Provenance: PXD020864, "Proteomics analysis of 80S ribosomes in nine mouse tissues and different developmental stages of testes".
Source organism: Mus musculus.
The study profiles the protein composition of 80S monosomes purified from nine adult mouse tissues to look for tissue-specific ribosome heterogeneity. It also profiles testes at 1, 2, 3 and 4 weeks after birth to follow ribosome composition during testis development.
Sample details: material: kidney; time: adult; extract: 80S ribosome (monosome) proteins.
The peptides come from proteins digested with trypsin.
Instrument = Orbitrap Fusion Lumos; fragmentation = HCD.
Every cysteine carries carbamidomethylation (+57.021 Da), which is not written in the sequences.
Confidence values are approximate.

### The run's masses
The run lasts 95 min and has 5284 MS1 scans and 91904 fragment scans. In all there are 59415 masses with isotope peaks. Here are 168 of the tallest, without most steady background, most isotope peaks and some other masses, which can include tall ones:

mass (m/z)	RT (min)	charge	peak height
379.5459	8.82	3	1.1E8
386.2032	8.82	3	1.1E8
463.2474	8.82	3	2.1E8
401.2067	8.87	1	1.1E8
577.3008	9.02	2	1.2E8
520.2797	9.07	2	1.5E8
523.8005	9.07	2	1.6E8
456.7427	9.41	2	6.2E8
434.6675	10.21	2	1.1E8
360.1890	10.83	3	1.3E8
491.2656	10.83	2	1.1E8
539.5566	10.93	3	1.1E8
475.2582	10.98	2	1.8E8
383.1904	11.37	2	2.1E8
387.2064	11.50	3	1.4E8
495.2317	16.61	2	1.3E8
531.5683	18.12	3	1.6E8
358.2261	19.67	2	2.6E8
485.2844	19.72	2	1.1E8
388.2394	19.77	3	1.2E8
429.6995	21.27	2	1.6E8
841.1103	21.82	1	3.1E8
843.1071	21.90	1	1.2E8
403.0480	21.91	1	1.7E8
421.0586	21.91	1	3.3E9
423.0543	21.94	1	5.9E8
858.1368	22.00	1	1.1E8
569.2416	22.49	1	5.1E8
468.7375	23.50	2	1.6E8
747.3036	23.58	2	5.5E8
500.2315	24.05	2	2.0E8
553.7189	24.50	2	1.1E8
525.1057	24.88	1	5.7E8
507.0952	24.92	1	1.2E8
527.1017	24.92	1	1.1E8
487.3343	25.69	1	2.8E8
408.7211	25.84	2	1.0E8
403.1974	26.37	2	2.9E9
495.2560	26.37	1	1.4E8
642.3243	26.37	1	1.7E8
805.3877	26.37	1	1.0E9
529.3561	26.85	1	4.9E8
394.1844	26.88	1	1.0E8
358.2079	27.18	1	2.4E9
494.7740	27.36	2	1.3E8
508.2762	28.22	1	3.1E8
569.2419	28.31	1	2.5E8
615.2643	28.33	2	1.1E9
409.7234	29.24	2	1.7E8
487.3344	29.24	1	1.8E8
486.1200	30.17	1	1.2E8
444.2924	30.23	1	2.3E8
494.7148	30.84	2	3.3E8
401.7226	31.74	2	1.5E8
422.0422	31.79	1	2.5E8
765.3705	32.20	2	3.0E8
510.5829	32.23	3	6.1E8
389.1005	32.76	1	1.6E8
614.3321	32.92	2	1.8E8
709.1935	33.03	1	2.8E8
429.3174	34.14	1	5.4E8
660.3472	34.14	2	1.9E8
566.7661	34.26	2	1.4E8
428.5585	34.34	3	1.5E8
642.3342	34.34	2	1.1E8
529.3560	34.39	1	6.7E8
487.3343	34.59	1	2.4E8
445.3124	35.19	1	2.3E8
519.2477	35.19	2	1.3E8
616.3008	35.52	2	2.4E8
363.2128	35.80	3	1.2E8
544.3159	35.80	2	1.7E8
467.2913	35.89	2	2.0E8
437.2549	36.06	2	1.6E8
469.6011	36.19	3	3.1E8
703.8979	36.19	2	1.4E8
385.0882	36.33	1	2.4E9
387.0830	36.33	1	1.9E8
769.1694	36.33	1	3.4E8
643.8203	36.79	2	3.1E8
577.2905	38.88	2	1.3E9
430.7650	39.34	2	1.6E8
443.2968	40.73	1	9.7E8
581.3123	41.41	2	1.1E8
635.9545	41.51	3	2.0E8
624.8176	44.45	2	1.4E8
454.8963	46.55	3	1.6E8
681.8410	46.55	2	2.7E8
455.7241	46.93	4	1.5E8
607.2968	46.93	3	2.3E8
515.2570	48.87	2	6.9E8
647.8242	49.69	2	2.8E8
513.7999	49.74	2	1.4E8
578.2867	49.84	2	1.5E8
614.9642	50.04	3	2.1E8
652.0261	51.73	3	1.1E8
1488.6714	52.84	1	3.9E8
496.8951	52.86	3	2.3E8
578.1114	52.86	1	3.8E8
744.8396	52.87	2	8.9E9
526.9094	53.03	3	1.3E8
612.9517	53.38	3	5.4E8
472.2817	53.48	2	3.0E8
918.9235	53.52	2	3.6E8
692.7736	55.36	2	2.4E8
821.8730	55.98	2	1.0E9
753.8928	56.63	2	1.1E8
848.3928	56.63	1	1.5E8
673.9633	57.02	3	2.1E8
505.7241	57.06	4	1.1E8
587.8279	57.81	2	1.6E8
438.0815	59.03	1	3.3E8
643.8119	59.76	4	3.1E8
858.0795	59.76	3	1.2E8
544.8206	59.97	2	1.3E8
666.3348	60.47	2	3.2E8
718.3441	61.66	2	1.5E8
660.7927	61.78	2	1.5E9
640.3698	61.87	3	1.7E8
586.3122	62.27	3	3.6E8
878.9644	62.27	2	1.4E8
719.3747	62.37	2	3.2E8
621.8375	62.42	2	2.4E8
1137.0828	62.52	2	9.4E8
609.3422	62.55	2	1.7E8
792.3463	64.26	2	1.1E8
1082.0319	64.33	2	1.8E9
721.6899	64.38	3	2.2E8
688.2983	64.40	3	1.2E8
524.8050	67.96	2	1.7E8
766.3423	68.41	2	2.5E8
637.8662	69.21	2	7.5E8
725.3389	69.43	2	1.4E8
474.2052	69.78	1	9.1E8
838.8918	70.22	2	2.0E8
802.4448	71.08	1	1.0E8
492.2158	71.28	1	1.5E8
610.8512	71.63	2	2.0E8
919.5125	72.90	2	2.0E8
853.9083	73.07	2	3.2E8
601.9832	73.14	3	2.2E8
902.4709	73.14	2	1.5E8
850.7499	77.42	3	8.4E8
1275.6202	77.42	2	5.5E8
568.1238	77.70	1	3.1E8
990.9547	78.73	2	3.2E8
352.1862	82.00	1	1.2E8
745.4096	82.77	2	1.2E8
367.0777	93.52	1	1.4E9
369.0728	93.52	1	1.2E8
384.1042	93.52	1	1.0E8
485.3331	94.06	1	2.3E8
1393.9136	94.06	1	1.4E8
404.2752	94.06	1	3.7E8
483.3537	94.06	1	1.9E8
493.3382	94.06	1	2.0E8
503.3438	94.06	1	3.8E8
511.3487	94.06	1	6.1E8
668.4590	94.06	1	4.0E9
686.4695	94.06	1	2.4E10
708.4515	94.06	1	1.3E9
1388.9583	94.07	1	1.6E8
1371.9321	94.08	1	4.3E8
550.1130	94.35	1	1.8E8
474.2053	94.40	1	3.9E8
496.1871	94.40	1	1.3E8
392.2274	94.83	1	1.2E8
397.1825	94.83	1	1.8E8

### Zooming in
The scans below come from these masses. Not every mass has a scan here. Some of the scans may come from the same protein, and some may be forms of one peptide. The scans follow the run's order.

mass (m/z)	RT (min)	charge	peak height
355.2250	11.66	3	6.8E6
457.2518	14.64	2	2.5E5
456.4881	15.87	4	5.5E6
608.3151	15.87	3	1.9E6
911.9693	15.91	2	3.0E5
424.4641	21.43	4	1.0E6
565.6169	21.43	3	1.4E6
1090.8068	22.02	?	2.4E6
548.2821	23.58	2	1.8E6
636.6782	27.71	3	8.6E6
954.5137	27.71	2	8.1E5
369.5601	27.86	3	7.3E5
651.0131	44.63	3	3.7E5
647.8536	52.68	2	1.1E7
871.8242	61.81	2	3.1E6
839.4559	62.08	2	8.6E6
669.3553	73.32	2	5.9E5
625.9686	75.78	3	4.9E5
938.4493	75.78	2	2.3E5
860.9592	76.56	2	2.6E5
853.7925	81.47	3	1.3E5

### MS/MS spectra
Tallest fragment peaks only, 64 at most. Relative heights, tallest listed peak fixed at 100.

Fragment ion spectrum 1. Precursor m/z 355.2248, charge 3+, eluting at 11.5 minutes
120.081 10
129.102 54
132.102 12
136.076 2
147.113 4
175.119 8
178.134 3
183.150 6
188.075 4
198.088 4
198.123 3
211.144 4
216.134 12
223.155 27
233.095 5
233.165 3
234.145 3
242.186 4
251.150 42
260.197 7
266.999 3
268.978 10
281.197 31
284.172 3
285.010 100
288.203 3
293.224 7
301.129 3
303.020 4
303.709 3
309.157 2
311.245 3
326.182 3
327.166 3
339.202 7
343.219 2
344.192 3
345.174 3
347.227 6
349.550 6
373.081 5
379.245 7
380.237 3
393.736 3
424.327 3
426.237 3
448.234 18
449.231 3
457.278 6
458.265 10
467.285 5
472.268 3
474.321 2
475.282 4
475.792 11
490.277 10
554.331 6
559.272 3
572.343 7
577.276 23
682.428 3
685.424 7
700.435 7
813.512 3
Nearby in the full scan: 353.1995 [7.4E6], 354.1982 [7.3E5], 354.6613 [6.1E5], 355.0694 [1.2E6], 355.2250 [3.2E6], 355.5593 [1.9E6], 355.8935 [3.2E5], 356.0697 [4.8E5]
Annotation: {"y1": 132.10, "y2": 260.20, "y3": 347.23, "y4": 475.28, "y6": 685.42, "y6++": 343.22, "y7": 813.51, "b2": 251.15, "b3": 379.25, "y2-H2O": 242.19, "y4-H2O": 457.28, "y4-NH3": 458.27, "b7-H2O++": 393.74, "a2": 223.16, "p-NH3+++": 349.55, "QSK-H2O internal": 326.18, "PLQ internal": 339.20, "QSK internal": 344.19, "PLQS internal": 426.24, "PLQSK internal": 554.33}
Leading candidate: HLKPLQSKL
Confidence in the match: firm
Close rivals: -

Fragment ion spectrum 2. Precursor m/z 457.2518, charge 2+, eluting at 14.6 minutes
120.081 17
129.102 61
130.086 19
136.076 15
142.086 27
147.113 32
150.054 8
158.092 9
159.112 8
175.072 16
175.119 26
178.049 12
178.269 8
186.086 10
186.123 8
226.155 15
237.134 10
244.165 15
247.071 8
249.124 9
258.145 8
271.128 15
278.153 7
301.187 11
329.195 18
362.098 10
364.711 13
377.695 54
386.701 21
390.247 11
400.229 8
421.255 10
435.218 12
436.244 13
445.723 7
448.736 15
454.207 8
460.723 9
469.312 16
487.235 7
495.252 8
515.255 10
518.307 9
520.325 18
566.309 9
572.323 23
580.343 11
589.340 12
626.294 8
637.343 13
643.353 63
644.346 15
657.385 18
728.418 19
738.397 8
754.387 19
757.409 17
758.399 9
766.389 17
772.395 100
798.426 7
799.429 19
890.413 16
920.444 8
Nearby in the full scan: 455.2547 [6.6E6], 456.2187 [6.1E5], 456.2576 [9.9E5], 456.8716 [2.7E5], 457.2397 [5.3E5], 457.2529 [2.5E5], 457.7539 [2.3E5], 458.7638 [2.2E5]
Annotation: {"y1": 175.12, "y3": 421.26, "y4": 520.33, "y5": 657.39, "y5++": 329.20, "y6": 728.42, "y6++": 364.71, "y7++": 400.23, "b2": 186.09, "a2": 158.09, "p-NH3++": 448.74, "imm F": 120.08}
Leading candidate: NAAHVVFR
Confidence in the match: firm
Close rivals: -

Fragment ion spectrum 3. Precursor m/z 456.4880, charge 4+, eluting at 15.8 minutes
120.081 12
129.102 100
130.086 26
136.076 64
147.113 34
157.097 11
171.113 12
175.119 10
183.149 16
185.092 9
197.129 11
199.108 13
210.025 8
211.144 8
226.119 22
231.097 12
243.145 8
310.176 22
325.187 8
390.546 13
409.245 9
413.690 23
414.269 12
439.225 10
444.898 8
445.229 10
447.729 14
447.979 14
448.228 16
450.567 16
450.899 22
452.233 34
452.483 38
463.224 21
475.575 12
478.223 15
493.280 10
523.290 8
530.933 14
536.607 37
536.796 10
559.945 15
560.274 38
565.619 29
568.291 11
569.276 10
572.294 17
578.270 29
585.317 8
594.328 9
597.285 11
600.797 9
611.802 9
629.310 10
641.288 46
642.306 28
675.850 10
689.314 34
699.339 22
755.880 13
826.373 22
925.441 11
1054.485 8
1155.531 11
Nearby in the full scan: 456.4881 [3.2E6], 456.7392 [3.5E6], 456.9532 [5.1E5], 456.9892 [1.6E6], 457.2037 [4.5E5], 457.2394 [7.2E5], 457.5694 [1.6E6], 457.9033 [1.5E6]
Annotation: {"y1": 147.11, "y2": 310.18, "y4": 560.27, "y5": 689.31, "y6": 826.37, "y6++": 413.69, "y7": 925.44, "y7++": 463.22, "y8": 1054.49, "y9": 1155.53, "y9++": 578.27, "y11++": 699.34, "y12++": 755.88, "y13+++": 536.61, "y14+++": 565.62, "b3++": 157.10, "b12++": 675.85, "y1-H2O": 129.10, "y1-NH3": 130.09, "b2-NH3": 199.11, "b4-NH3": 409.25, "b5-NH3": 523.29, "p-NH3++++": 452.23, "PL-CO internal": 183.15, "SP internal": 185.09, "PL internal": 211.14, "TE internal": 231.10, "NK internal": 243.15, "PLN internal": 325.19, "imm Y": 136.08, "p-NH3++++ M+1": 452.48}
Leading candidate: KSPLNKTEVHESYYK
Confidence in the match: firm
Close rivals: -

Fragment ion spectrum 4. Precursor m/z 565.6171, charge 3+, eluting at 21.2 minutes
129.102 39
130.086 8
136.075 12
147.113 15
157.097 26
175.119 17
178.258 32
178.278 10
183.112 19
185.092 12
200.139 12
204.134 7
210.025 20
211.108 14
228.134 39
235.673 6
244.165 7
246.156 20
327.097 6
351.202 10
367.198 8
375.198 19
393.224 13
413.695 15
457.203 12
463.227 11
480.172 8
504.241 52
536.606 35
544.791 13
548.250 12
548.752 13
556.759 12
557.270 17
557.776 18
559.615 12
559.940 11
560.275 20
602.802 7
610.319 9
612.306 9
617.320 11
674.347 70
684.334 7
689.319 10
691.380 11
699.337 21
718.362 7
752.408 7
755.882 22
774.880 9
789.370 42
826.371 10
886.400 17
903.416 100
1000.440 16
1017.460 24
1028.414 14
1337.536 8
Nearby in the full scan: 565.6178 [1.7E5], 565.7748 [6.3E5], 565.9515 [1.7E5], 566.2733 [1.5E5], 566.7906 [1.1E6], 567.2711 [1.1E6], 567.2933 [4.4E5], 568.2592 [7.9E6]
Relative to scan 3, the neutral mass is about 128.09 Da lighter. The peaks in common include scan 3's y4, y5, y6, y6++, y7++, y11++, y12++ and y13+++.
Annotation: {"y1": 147.11, "y4": 560.28, "y5": 689.32, "y6": 826.37, "y6++": 413.70, "y7++": 463.23, "y11++": 699.34, "y12++": 755.88, "y13+++": 536.61, "b2": 185.09, "b13++": 774.88, "y1-H2O": 129.10, "y1-NH3": 130.09, "b7-H2O": 752.41, "b11-H2O++": 602.80, "b12-H2O++": 684.33, "a2": 157.10, "p-H2O+++": 559.62, "p-NH3+++": 559.94, "imm Y": 136.08}
Leading candidate: SPLNKTEVHESYYK
Confidence in the match: firm
Close rivals: -
Probably co-isolated: LNNDGLEEAR/2 at m/z 565.78, with y1 175.12, b2 228.13, y2 246.16, y3 375.20, b4 457.20, y4 504.24, y6 674.35, y8 903.42, y9 1017.46

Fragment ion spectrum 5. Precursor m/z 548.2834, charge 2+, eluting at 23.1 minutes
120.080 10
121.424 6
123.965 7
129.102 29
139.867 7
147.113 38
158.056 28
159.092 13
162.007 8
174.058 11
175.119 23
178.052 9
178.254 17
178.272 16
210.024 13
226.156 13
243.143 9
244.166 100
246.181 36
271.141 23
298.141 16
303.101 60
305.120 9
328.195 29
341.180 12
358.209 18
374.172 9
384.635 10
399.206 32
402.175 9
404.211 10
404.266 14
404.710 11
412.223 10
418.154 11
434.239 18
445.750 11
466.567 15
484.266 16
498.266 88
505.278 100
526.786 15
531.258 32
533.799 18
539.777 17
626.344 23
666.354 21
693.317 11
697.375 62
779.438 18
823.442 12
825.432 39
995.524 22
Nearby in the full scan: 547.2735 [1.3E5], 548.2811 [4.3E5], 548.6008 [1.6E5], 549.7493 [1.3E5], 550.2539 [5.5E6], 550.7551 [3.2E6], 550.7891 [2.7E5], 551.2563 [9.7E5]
Annotation: {"y1": 175.12, "y5": 626.34, "y7": 825.43, "b1": 158.06, "b2": 271.14, "b3": 399.21, "b6": 697.38, "y7-H2O++": 404.21, "y7-NH3++": 404.71, "a2": 243.14, "p-NH3++": 539.78}
Leading candidate: [Carbamyl]-NLQAQVSHR
Confidence in the match: fair
Close rivals: -

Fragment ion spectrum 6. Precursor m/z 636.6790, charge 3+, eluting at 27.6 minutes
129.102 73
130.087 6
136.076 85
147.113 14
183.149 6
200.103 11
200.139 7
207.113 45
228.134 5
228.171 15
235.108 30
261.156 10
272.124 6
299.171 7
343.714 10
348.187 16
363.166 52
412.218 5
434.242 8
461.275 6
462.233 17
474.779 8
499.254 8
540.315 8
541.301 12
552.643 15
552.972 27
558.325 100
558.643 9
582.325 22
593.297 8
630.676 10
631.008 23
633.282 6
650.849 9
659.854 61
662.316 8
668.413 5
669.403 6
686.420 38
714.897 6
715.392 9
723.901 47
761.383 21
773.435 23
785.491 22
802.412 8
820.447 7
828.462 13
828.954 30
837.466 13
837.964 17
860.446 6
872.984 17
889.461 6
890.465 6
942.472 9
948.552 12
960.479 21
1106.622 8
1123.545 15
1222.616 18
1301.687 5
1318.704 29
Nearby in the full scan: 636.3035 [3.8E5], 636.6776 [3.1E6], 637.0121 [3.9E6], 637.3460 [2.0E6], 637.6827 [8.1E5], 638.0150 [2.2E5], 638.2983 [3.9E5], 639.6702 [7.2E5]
Annotation: {"y1": 147.11, "y2": 261.16, "y3": 348.19, "y4": 461.28, "y5": 558.33, "y6": 686.42, "y6++": 343.71, "y7": 785.49, "y8": 948.55, "y8++": 474.78, "y10": 1106.62, "y12": 1318.70, "y12++": 659.85, "y13++": 723.90, "y14++": 773.44, "y15++": 837.47, "y15+++": 558.64, "y16++": 872.98, "y16+++": 582.33, "b2": 235.11, "b3": 363.17, "b4": 462.23, "b7": 802.41, "b9": 960.48, "b10": 1123.55, "b11": 1222.62, "y1-H2O": 129.10, "y1-NH3": 130.09, "y5-H2O": 540.32, "y5-NH3": 541.30, "y6-H2O": 668.41, "y12-H2O++": 650.85, "y13-H2O++": 714.90, "y13-NH3++": 715.39, "y15-H2O++": 828.46, "y15-NH3++": 828.95, "b9-H2O": 942.47, "a2": 207.11, "a4": 434.24, "p-H2O+++": 630.68, "p-NH3+++": 631.01, "AQ internal": 200.10, "QV-CO internal": 200.14, "QV internal": 228.13, "VK internal": 228.17, "AQV internal": 299.17, "PLSN internal": 412.22, "imm Y": 136.08, "y15++ M+1": 837.96}
Leading candidate: YAQVKPDGTYVKPLSNK
Confidence in the match: firm
Close rivals: -

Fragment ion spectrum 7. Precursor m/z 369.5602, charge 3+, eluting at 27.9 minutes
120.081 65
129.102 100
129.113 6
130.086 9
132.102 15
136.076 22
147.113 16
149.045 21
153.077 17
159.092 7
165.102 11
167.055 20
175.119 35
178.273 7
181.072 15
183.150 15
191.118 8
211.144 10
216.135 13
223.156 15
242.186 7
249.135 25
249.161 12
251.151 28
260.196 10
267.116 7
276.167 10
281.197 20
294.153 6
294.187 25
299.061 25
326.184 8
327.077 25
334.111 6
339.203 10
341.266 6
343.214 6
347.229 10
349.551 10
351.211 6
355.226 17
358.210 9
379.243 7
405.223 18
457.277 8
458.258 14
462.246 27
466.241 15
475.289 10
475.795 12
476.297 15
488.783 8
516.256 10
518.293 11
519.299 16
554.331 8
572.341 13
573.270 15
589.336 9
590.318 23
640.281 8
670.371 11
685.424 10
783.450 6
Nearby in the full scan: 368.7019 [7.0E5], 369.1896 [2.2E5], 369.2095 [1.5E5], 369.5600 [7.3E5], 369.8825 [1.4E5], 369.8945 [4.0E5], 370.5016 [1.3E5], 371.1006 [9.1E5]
Relative to scan 1, this peptide measures about 43.01 Da heavier. The peaks in common include scan 1's y1, y2, y3, y4, y6 and y6++. Shifted by that mass: scan 1's b2 to 294.15.
Annotation: {"y1": 132.10, "y2": 260.20, "y3": 347.23, "y4": 475.29, "y6": 685.42, "y6++": 343.21, "b1": 181.07, "b2": 294.15, "b4": 519.30, "y2-H2O": 242.19, "y4-H2O": 457.28, "y4-NH3": 458.26, "b3-NH3": 405.22, "b4-H2O++": 251.15, "a1": 153.08}
Leading candidate: [Carbamyl]-HLKPLQSKL
Confidence in the match: fair
Close rivals: HLK[Carbamyl]PLQSKL, speculative
Positional isomers that this scan does not fully resolve.

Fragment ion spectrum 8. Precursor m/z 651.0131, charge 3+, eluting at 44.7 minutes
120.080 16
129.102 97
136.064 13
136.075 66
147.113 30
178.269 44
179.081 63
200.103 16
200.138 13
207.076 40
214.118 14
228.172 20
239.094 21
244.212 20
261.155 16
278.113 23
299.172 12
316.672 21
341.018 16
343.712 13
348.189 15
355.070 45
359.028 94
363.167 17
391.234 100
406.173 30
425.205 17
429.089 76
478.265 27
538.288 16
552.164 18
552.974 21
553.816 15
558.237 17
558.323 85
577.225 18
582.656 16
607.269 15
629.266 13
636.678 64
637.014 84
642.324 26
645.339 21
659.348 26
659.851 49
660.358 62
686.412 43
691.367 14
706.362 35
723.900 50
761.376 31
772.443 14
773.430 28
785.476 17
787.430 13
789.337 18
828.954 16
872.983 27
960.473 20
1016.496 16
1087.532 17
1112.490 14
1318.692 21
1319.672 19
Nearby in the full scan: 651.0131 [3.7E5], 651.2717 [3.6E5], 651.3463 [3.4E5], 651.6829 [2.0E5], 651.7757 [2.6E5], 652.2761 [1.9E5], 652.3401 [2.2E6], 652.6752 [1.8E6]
Relative to scan 6, this peptide measures about 43.00 Da heavier. Shared peaks include scan 6's y6, y6++, y7, y12, y12++, y13++, y14++ and y16++. Moved by the same mass: scan 6's b2 to 278.11, b3 to 406.17.
Annotation: {"y1": 147.11, "y2": 261.16, "y3": 348.19, "y5": 558.32, "y6": 686.41, "y6++": 343.71, "y7": 785.48, "y10++": 553.82, "y12": 1318.69, "y12++": 659.85, "y13++": 723.90, "y14++": 773.43, "y16++": 872.98, "b1": 207.08, "b2": 278.11, "b3": 406.17, "y1-H2O": 129.10, "y15-NH3++": 828.95, "a1": 179.08, "p-NH3+++": 645.34, "AQV internal": 299.17, "YVK internal": 391.23, "imm Y": 136.08, "y12++ M+1": 660.36}
Leading candidate: [Carbamyl]-YAQVKPDGTYVKPLSNK
Confidence in the match: good
Close rivals: -

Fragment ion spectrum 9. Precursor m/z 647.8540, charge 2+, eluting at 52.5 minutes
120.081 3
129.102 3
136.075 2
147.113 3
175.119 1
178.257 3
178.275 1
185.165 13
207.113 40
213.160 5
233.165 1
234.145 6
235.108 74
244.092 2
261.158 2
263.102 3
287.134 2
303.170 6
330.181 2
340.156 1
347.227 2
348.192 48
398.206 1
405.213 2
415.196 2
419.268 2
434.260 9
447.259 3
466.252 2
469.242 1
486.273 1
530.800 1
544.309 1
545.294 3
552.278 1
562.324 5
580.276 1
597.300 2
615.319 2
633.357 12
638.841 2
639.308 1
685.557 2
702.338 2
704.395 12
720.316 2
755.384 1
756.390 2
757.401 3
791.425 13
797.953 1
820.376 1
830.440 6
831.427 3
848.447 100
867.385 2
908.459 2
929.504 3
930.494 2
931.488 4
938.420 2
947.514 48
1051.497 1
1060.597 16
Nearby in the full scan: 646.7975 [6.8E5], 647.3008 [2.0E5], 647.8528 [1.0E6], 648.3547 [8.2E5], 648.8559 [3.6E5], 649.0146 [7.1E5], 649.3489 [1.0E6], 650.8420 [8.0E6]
Annotation: {"y1": 147.11, "y2": 234.15, "y3": 347.23, "y4": 434.26, "y5": 562.32, "y6": 633.36, "y7": 704.40, "y8": 791.43, "y9": 848.45, "y10": 947.51, "y11": 1060.60, "y11++": 530.80, "b2": 235.11, "b3": 348.19, "b4": 447.26, "y1-H2O": 129.10, "y5-H2O": 544.31, "y5-NH3": 545.29, "y9-H2O": 830.44, "y9-NH3": 831.43, "y10-H2O": 929.50, "y10-NH3": 930.49, "b3-H2O": 330.18, "b5-H2O": 486.27, "a2": 207.11, "a4": 419.27, "p-H2O++": 638.84, "LV-CO internal": 185.17, "LV internal": 213.16, "FL-CO internal": 233.17, "FL internal": 261.16, "AQS internal": 287.13, "imm F": 120.08}
Leading candidate: SFLVGSAAQSLSK
Confidence in the match: firm
Close rivals: -

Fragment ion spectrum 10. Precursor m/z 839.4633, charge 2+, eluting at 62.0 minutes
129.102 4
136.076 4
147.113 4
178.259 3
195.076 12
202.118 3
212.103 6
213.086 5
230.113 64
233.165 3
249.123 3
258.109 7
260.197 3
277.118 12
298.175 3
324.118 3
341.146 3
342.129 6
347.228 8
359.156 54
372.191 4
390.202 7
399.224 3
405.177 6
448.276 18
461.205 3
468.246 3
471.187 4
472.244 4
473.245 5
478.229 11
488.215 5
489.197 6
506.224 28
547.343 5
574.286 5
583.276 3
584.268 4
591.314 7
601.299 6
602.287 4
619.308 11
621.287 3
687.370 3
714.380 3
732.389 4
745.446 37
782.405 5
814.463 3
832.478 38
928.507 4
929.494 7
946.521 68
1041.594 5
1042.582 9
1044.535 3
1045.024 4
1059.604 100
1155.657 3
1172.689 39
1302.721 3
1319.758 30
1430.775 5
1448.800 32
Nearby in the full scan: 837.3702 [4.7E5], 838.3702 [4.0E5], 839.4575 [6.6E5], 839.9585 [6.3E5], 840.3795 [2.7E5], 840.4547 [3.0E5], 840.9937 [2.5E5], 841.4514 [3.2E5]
Annotation: {"y1": 147.11, "y2": 260.20, "y3": 347.23, "y4": 448.28, "y5": 547.34, "y7": 745.45, "y8": 832.48, "y9": 946.52, "y10": 1059.60, "y11": 1172.69, "y12": 1319.76, "y13": 1448.80, "b2": 230.11, "b3": 359.16, "b4": 506.22, "b5": 619.31, "b6": 732.39, "y1-H2O": 129.10, "y8-H2O": 814.46, "y9-H2O": 928.51, "y9-NH3": 929.49, "y10-H2O": 1041.59, "y10-NH3": 1042.58, "y11-NH3": 1155.66, "y12-NH3": 1302.72, "b2-H2O": 212.10, "b2-NH3": 213.09, "b3-H2O": 341.15, "b3-NH3": 342.13, "b4-H2O": 488.22, "b4-NH3": 489.20, "b5-H2O": 601.30, "b5-NH3": 602.29, "b6-H2O": 714.38, "a2": 202.12, "a4": 478.23, "a5": 591.31, "EF-CO internal": 249.12, "QE internal": 258.11, "EF internal": 277.12, "PTV internal": 298.18, "EFI-H2O internal": 372.19, "EFI internal": 390.20, "PTVT internal": 399.22, "QEF internal": 405.18}
Leading candidate: TQEFILNSPTVTSIK
Confidence in the match: good
Close rivals: -

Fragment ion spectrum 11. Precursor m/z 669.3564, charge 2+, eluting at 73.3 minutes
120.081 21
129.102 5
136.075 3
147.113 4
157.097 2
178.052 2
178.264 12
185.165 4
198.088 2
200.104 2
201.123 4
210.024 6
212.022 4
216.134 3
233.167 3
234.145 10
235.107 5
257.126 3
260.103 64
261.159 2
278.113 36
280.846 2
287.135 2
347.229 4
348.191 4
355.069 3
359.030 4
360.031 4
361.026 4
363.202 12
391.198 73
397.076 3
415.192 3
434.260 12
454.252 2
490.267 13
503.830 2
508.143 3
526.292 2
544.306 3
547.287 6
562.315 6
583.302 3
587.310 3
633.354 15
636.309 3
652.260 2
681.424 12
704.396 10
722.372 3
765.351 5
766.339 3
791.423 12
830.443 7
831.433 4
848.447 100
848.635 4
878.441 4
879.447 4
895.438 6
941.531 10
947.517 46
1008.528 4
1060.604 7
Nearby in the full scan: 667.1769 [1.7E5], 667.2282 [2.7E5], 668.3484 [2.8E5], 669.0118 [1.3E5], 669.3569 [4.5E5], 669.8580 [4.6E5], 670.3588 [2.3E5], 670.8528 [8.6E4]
Against scan 9, this peptide measures about 43.00 Da heavier. Shared peaks include scan 9's y4, y5, y6, y7, y8, y9, y10 and y11. Moved by the same mass: scan 9's b2 to 278.11, b3 to 391.20, b4 to 490.27.
Annotation: {"y1": 147.11, "y2": 234.15, "y3": 347.23, "y4": 434.26, "y5": 562.32, "y6": 633.35, "y7": 704.40, "y8": 791.42, "y9": 848.45, "y10": 947.52, "y11": 1060.60, "b2": 278.11, "b3": 391.20, "b4": 490.27, "b5": 547.29, "y1-H2O": 129.10, "y2-H2O": 216.13, "y5-H2O": 544.31, "y9-H2O": 830.44, "y9-NH3": 831.43, "b2-H2O": 260.10, "a3": 363.20, "VG internal": 157.10, "AQ internal": 200.10, "SL internal": 201.12, "FL-CO internal": 233.17, "FL internal": 261.16, "AQS internal": 287.14, "imm F": 120.08}
Leading candidate: [Carbamyl]-SFLVGSAAQSLSK
Confidence in the match: good
Close rivals: -

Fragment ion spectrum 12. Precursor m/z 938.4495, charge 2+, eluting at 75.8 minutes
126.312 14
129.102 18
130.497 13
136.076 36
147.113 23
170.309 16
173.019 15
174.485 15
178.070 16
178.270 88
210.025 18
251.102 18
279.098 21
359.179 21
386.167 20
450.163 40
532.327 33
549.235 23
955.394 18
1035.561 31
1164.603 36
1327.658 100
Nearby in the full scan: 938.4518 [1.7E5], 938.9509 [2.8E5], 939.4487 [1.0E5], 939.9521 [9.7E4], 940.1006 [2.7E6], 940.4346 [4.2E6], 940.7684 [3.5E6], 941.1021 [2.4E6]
Annotation: {"y1": 147.11, "y4": 532.33, "y8": 1035.56, "y9": 1164.60, "y10": 1327.66, "b2": 279.10, "b4": 450.16, "b5": 549.24, "y1-H2O": 129.10, "a2": 251.10, "DGNV internal": 386.17, "imm Y": 136.08}
Leading candidate: YDGNVYENLFEWAKK
Confidence in the match: firm
Close rivals: -

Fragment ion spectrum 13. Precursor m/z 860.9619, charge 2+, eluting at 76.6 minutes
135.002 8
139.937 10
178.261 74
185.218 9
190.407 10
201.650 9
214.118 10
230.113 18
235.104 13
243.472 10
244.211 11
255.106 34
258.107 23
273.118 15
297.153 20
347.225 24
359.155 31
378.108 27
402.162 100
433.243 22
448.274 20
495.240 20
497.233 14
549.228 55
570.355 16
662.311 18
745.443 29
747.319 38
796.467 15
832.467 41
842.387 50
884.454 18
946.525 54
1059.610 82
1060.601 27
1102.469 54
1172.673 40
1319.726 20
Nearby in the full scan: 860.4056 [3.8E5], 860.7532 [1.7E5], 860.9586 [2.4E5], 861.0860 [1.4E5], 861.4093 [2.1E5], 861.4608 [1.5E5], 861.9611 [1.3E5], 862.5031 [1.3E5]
Compared with scan 10, the neutral mass is about 43.00 Da heavier. Shared peaks include scan 10's y3, y4, y7, y8, y9, y10 and y11. Shifted by that mass: scan 10's b2 to 273.12, b3 to 402.16, b4 to 549.23, b5 to 662.31.
Annotation: {"y3": 347.23, "y4": 448.27, "y7": 745.44, "y8": 832.47, "y9": 946.53, "y10": 1059.61, "y11": 1172.67, "b2": 273.12, "b3": 402.16, "b4": 549.23, "b5": 662.31, "b2-H2O": 255.11, "QE-CO internal": 230.11, "QE internal": 258.11}
Leading candidate: [Carbamyl]-TQEFILNSPTVTSIK
Confidence in the match: good
Close rivals: -

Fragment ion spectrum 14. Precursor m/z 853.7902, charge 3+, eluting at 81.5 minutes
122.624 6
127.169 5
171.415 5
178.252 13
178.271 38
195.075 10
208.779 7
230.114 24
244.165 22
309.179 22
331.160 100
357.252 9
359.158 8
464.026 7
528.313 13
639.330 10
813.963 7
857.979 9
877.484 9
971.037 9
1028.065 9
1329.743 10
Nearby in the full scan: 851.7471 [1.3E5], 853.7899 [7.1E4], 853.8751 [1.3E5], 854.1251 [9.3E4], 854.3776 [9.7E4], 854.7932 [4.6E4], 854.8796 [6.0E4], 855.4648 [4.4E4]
Annotation: {"y6": 528.31, "y12": 1329.74, "y15++": 813.96, "y18++": 971.04, "b2": 230.11, "b3": 359.16, "a3": 331.16}
Leading candidate: TQEFILNSPTVTSIKWWPGGLGK
Confidence in the match: good
Close rivals: -

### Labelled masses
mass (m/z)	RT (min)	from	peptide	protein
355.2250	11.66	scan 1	HLKPLQSKL	Acox1
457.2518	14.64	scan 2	NAAHVVFR	Pyroxd2
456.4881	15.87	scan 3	KSPLNKTEVHESYYK	Acox1
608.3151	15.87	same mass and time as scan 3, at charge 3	KSPLNKTEVHESYYK	Acox1
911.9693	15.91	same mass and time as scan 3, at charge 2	KSPLNKTEVHESYYK	Acox1
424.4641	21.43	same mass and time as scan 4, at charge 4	SPLNKTEVHESYYK	Acox1
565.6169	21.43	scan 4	SPLNKTEVHESYYK	Acox1
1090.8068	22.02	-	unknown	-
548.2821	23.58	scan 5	[Carbamyl]-NLQAQVSHR (uncertain)	Acox1, if the peptide is right
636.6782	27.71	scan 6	YAQVKPDGTYVKPLSNK	Acox1
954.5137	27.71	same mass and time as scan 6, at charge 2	YAQVKPDGTYVKPLSNK	Acox1
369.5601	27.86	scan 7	[Carbamyl]-HLKPLQSKL (site uncertain)	Acox1
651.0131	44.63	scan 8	[Carbamyl]-YAQVKPDGTYVKPLSNK	Acox1
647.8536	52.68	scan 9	SFLVGSAAQSLSK	Acox1
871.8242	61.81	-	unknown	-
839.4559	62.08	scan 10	TQEFILNSPTVTSIK	Acox1
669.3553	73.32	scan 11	[Carbamyl]-SFLVGSAAQSLSK	Acox1
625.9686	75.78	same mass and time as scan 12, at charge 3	YDGNVYENLFEWAKK	Acox1
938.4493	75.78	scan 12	YDGNVYENLFEWAKK	Acox1
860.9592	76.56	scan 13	[Carbamyl]-TQEFILNSPTVTSIK	Acox1
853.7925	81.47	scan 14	TQEFILNSPTVTSIKWWPGGLGK	Acox1

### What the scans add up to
- Scans 1, 3, 4, 6, 7, 8, 9, 10, 11, 12, 13 and 14: 8 peptides of Peroxisomal acyl-coenzyme A oxidase 1 (Acox1, Q9R0H0). These scans cover residues 160-182, 256-272, 283-295 and 624-661 of its 661 residues. Scan 5 may belong here too.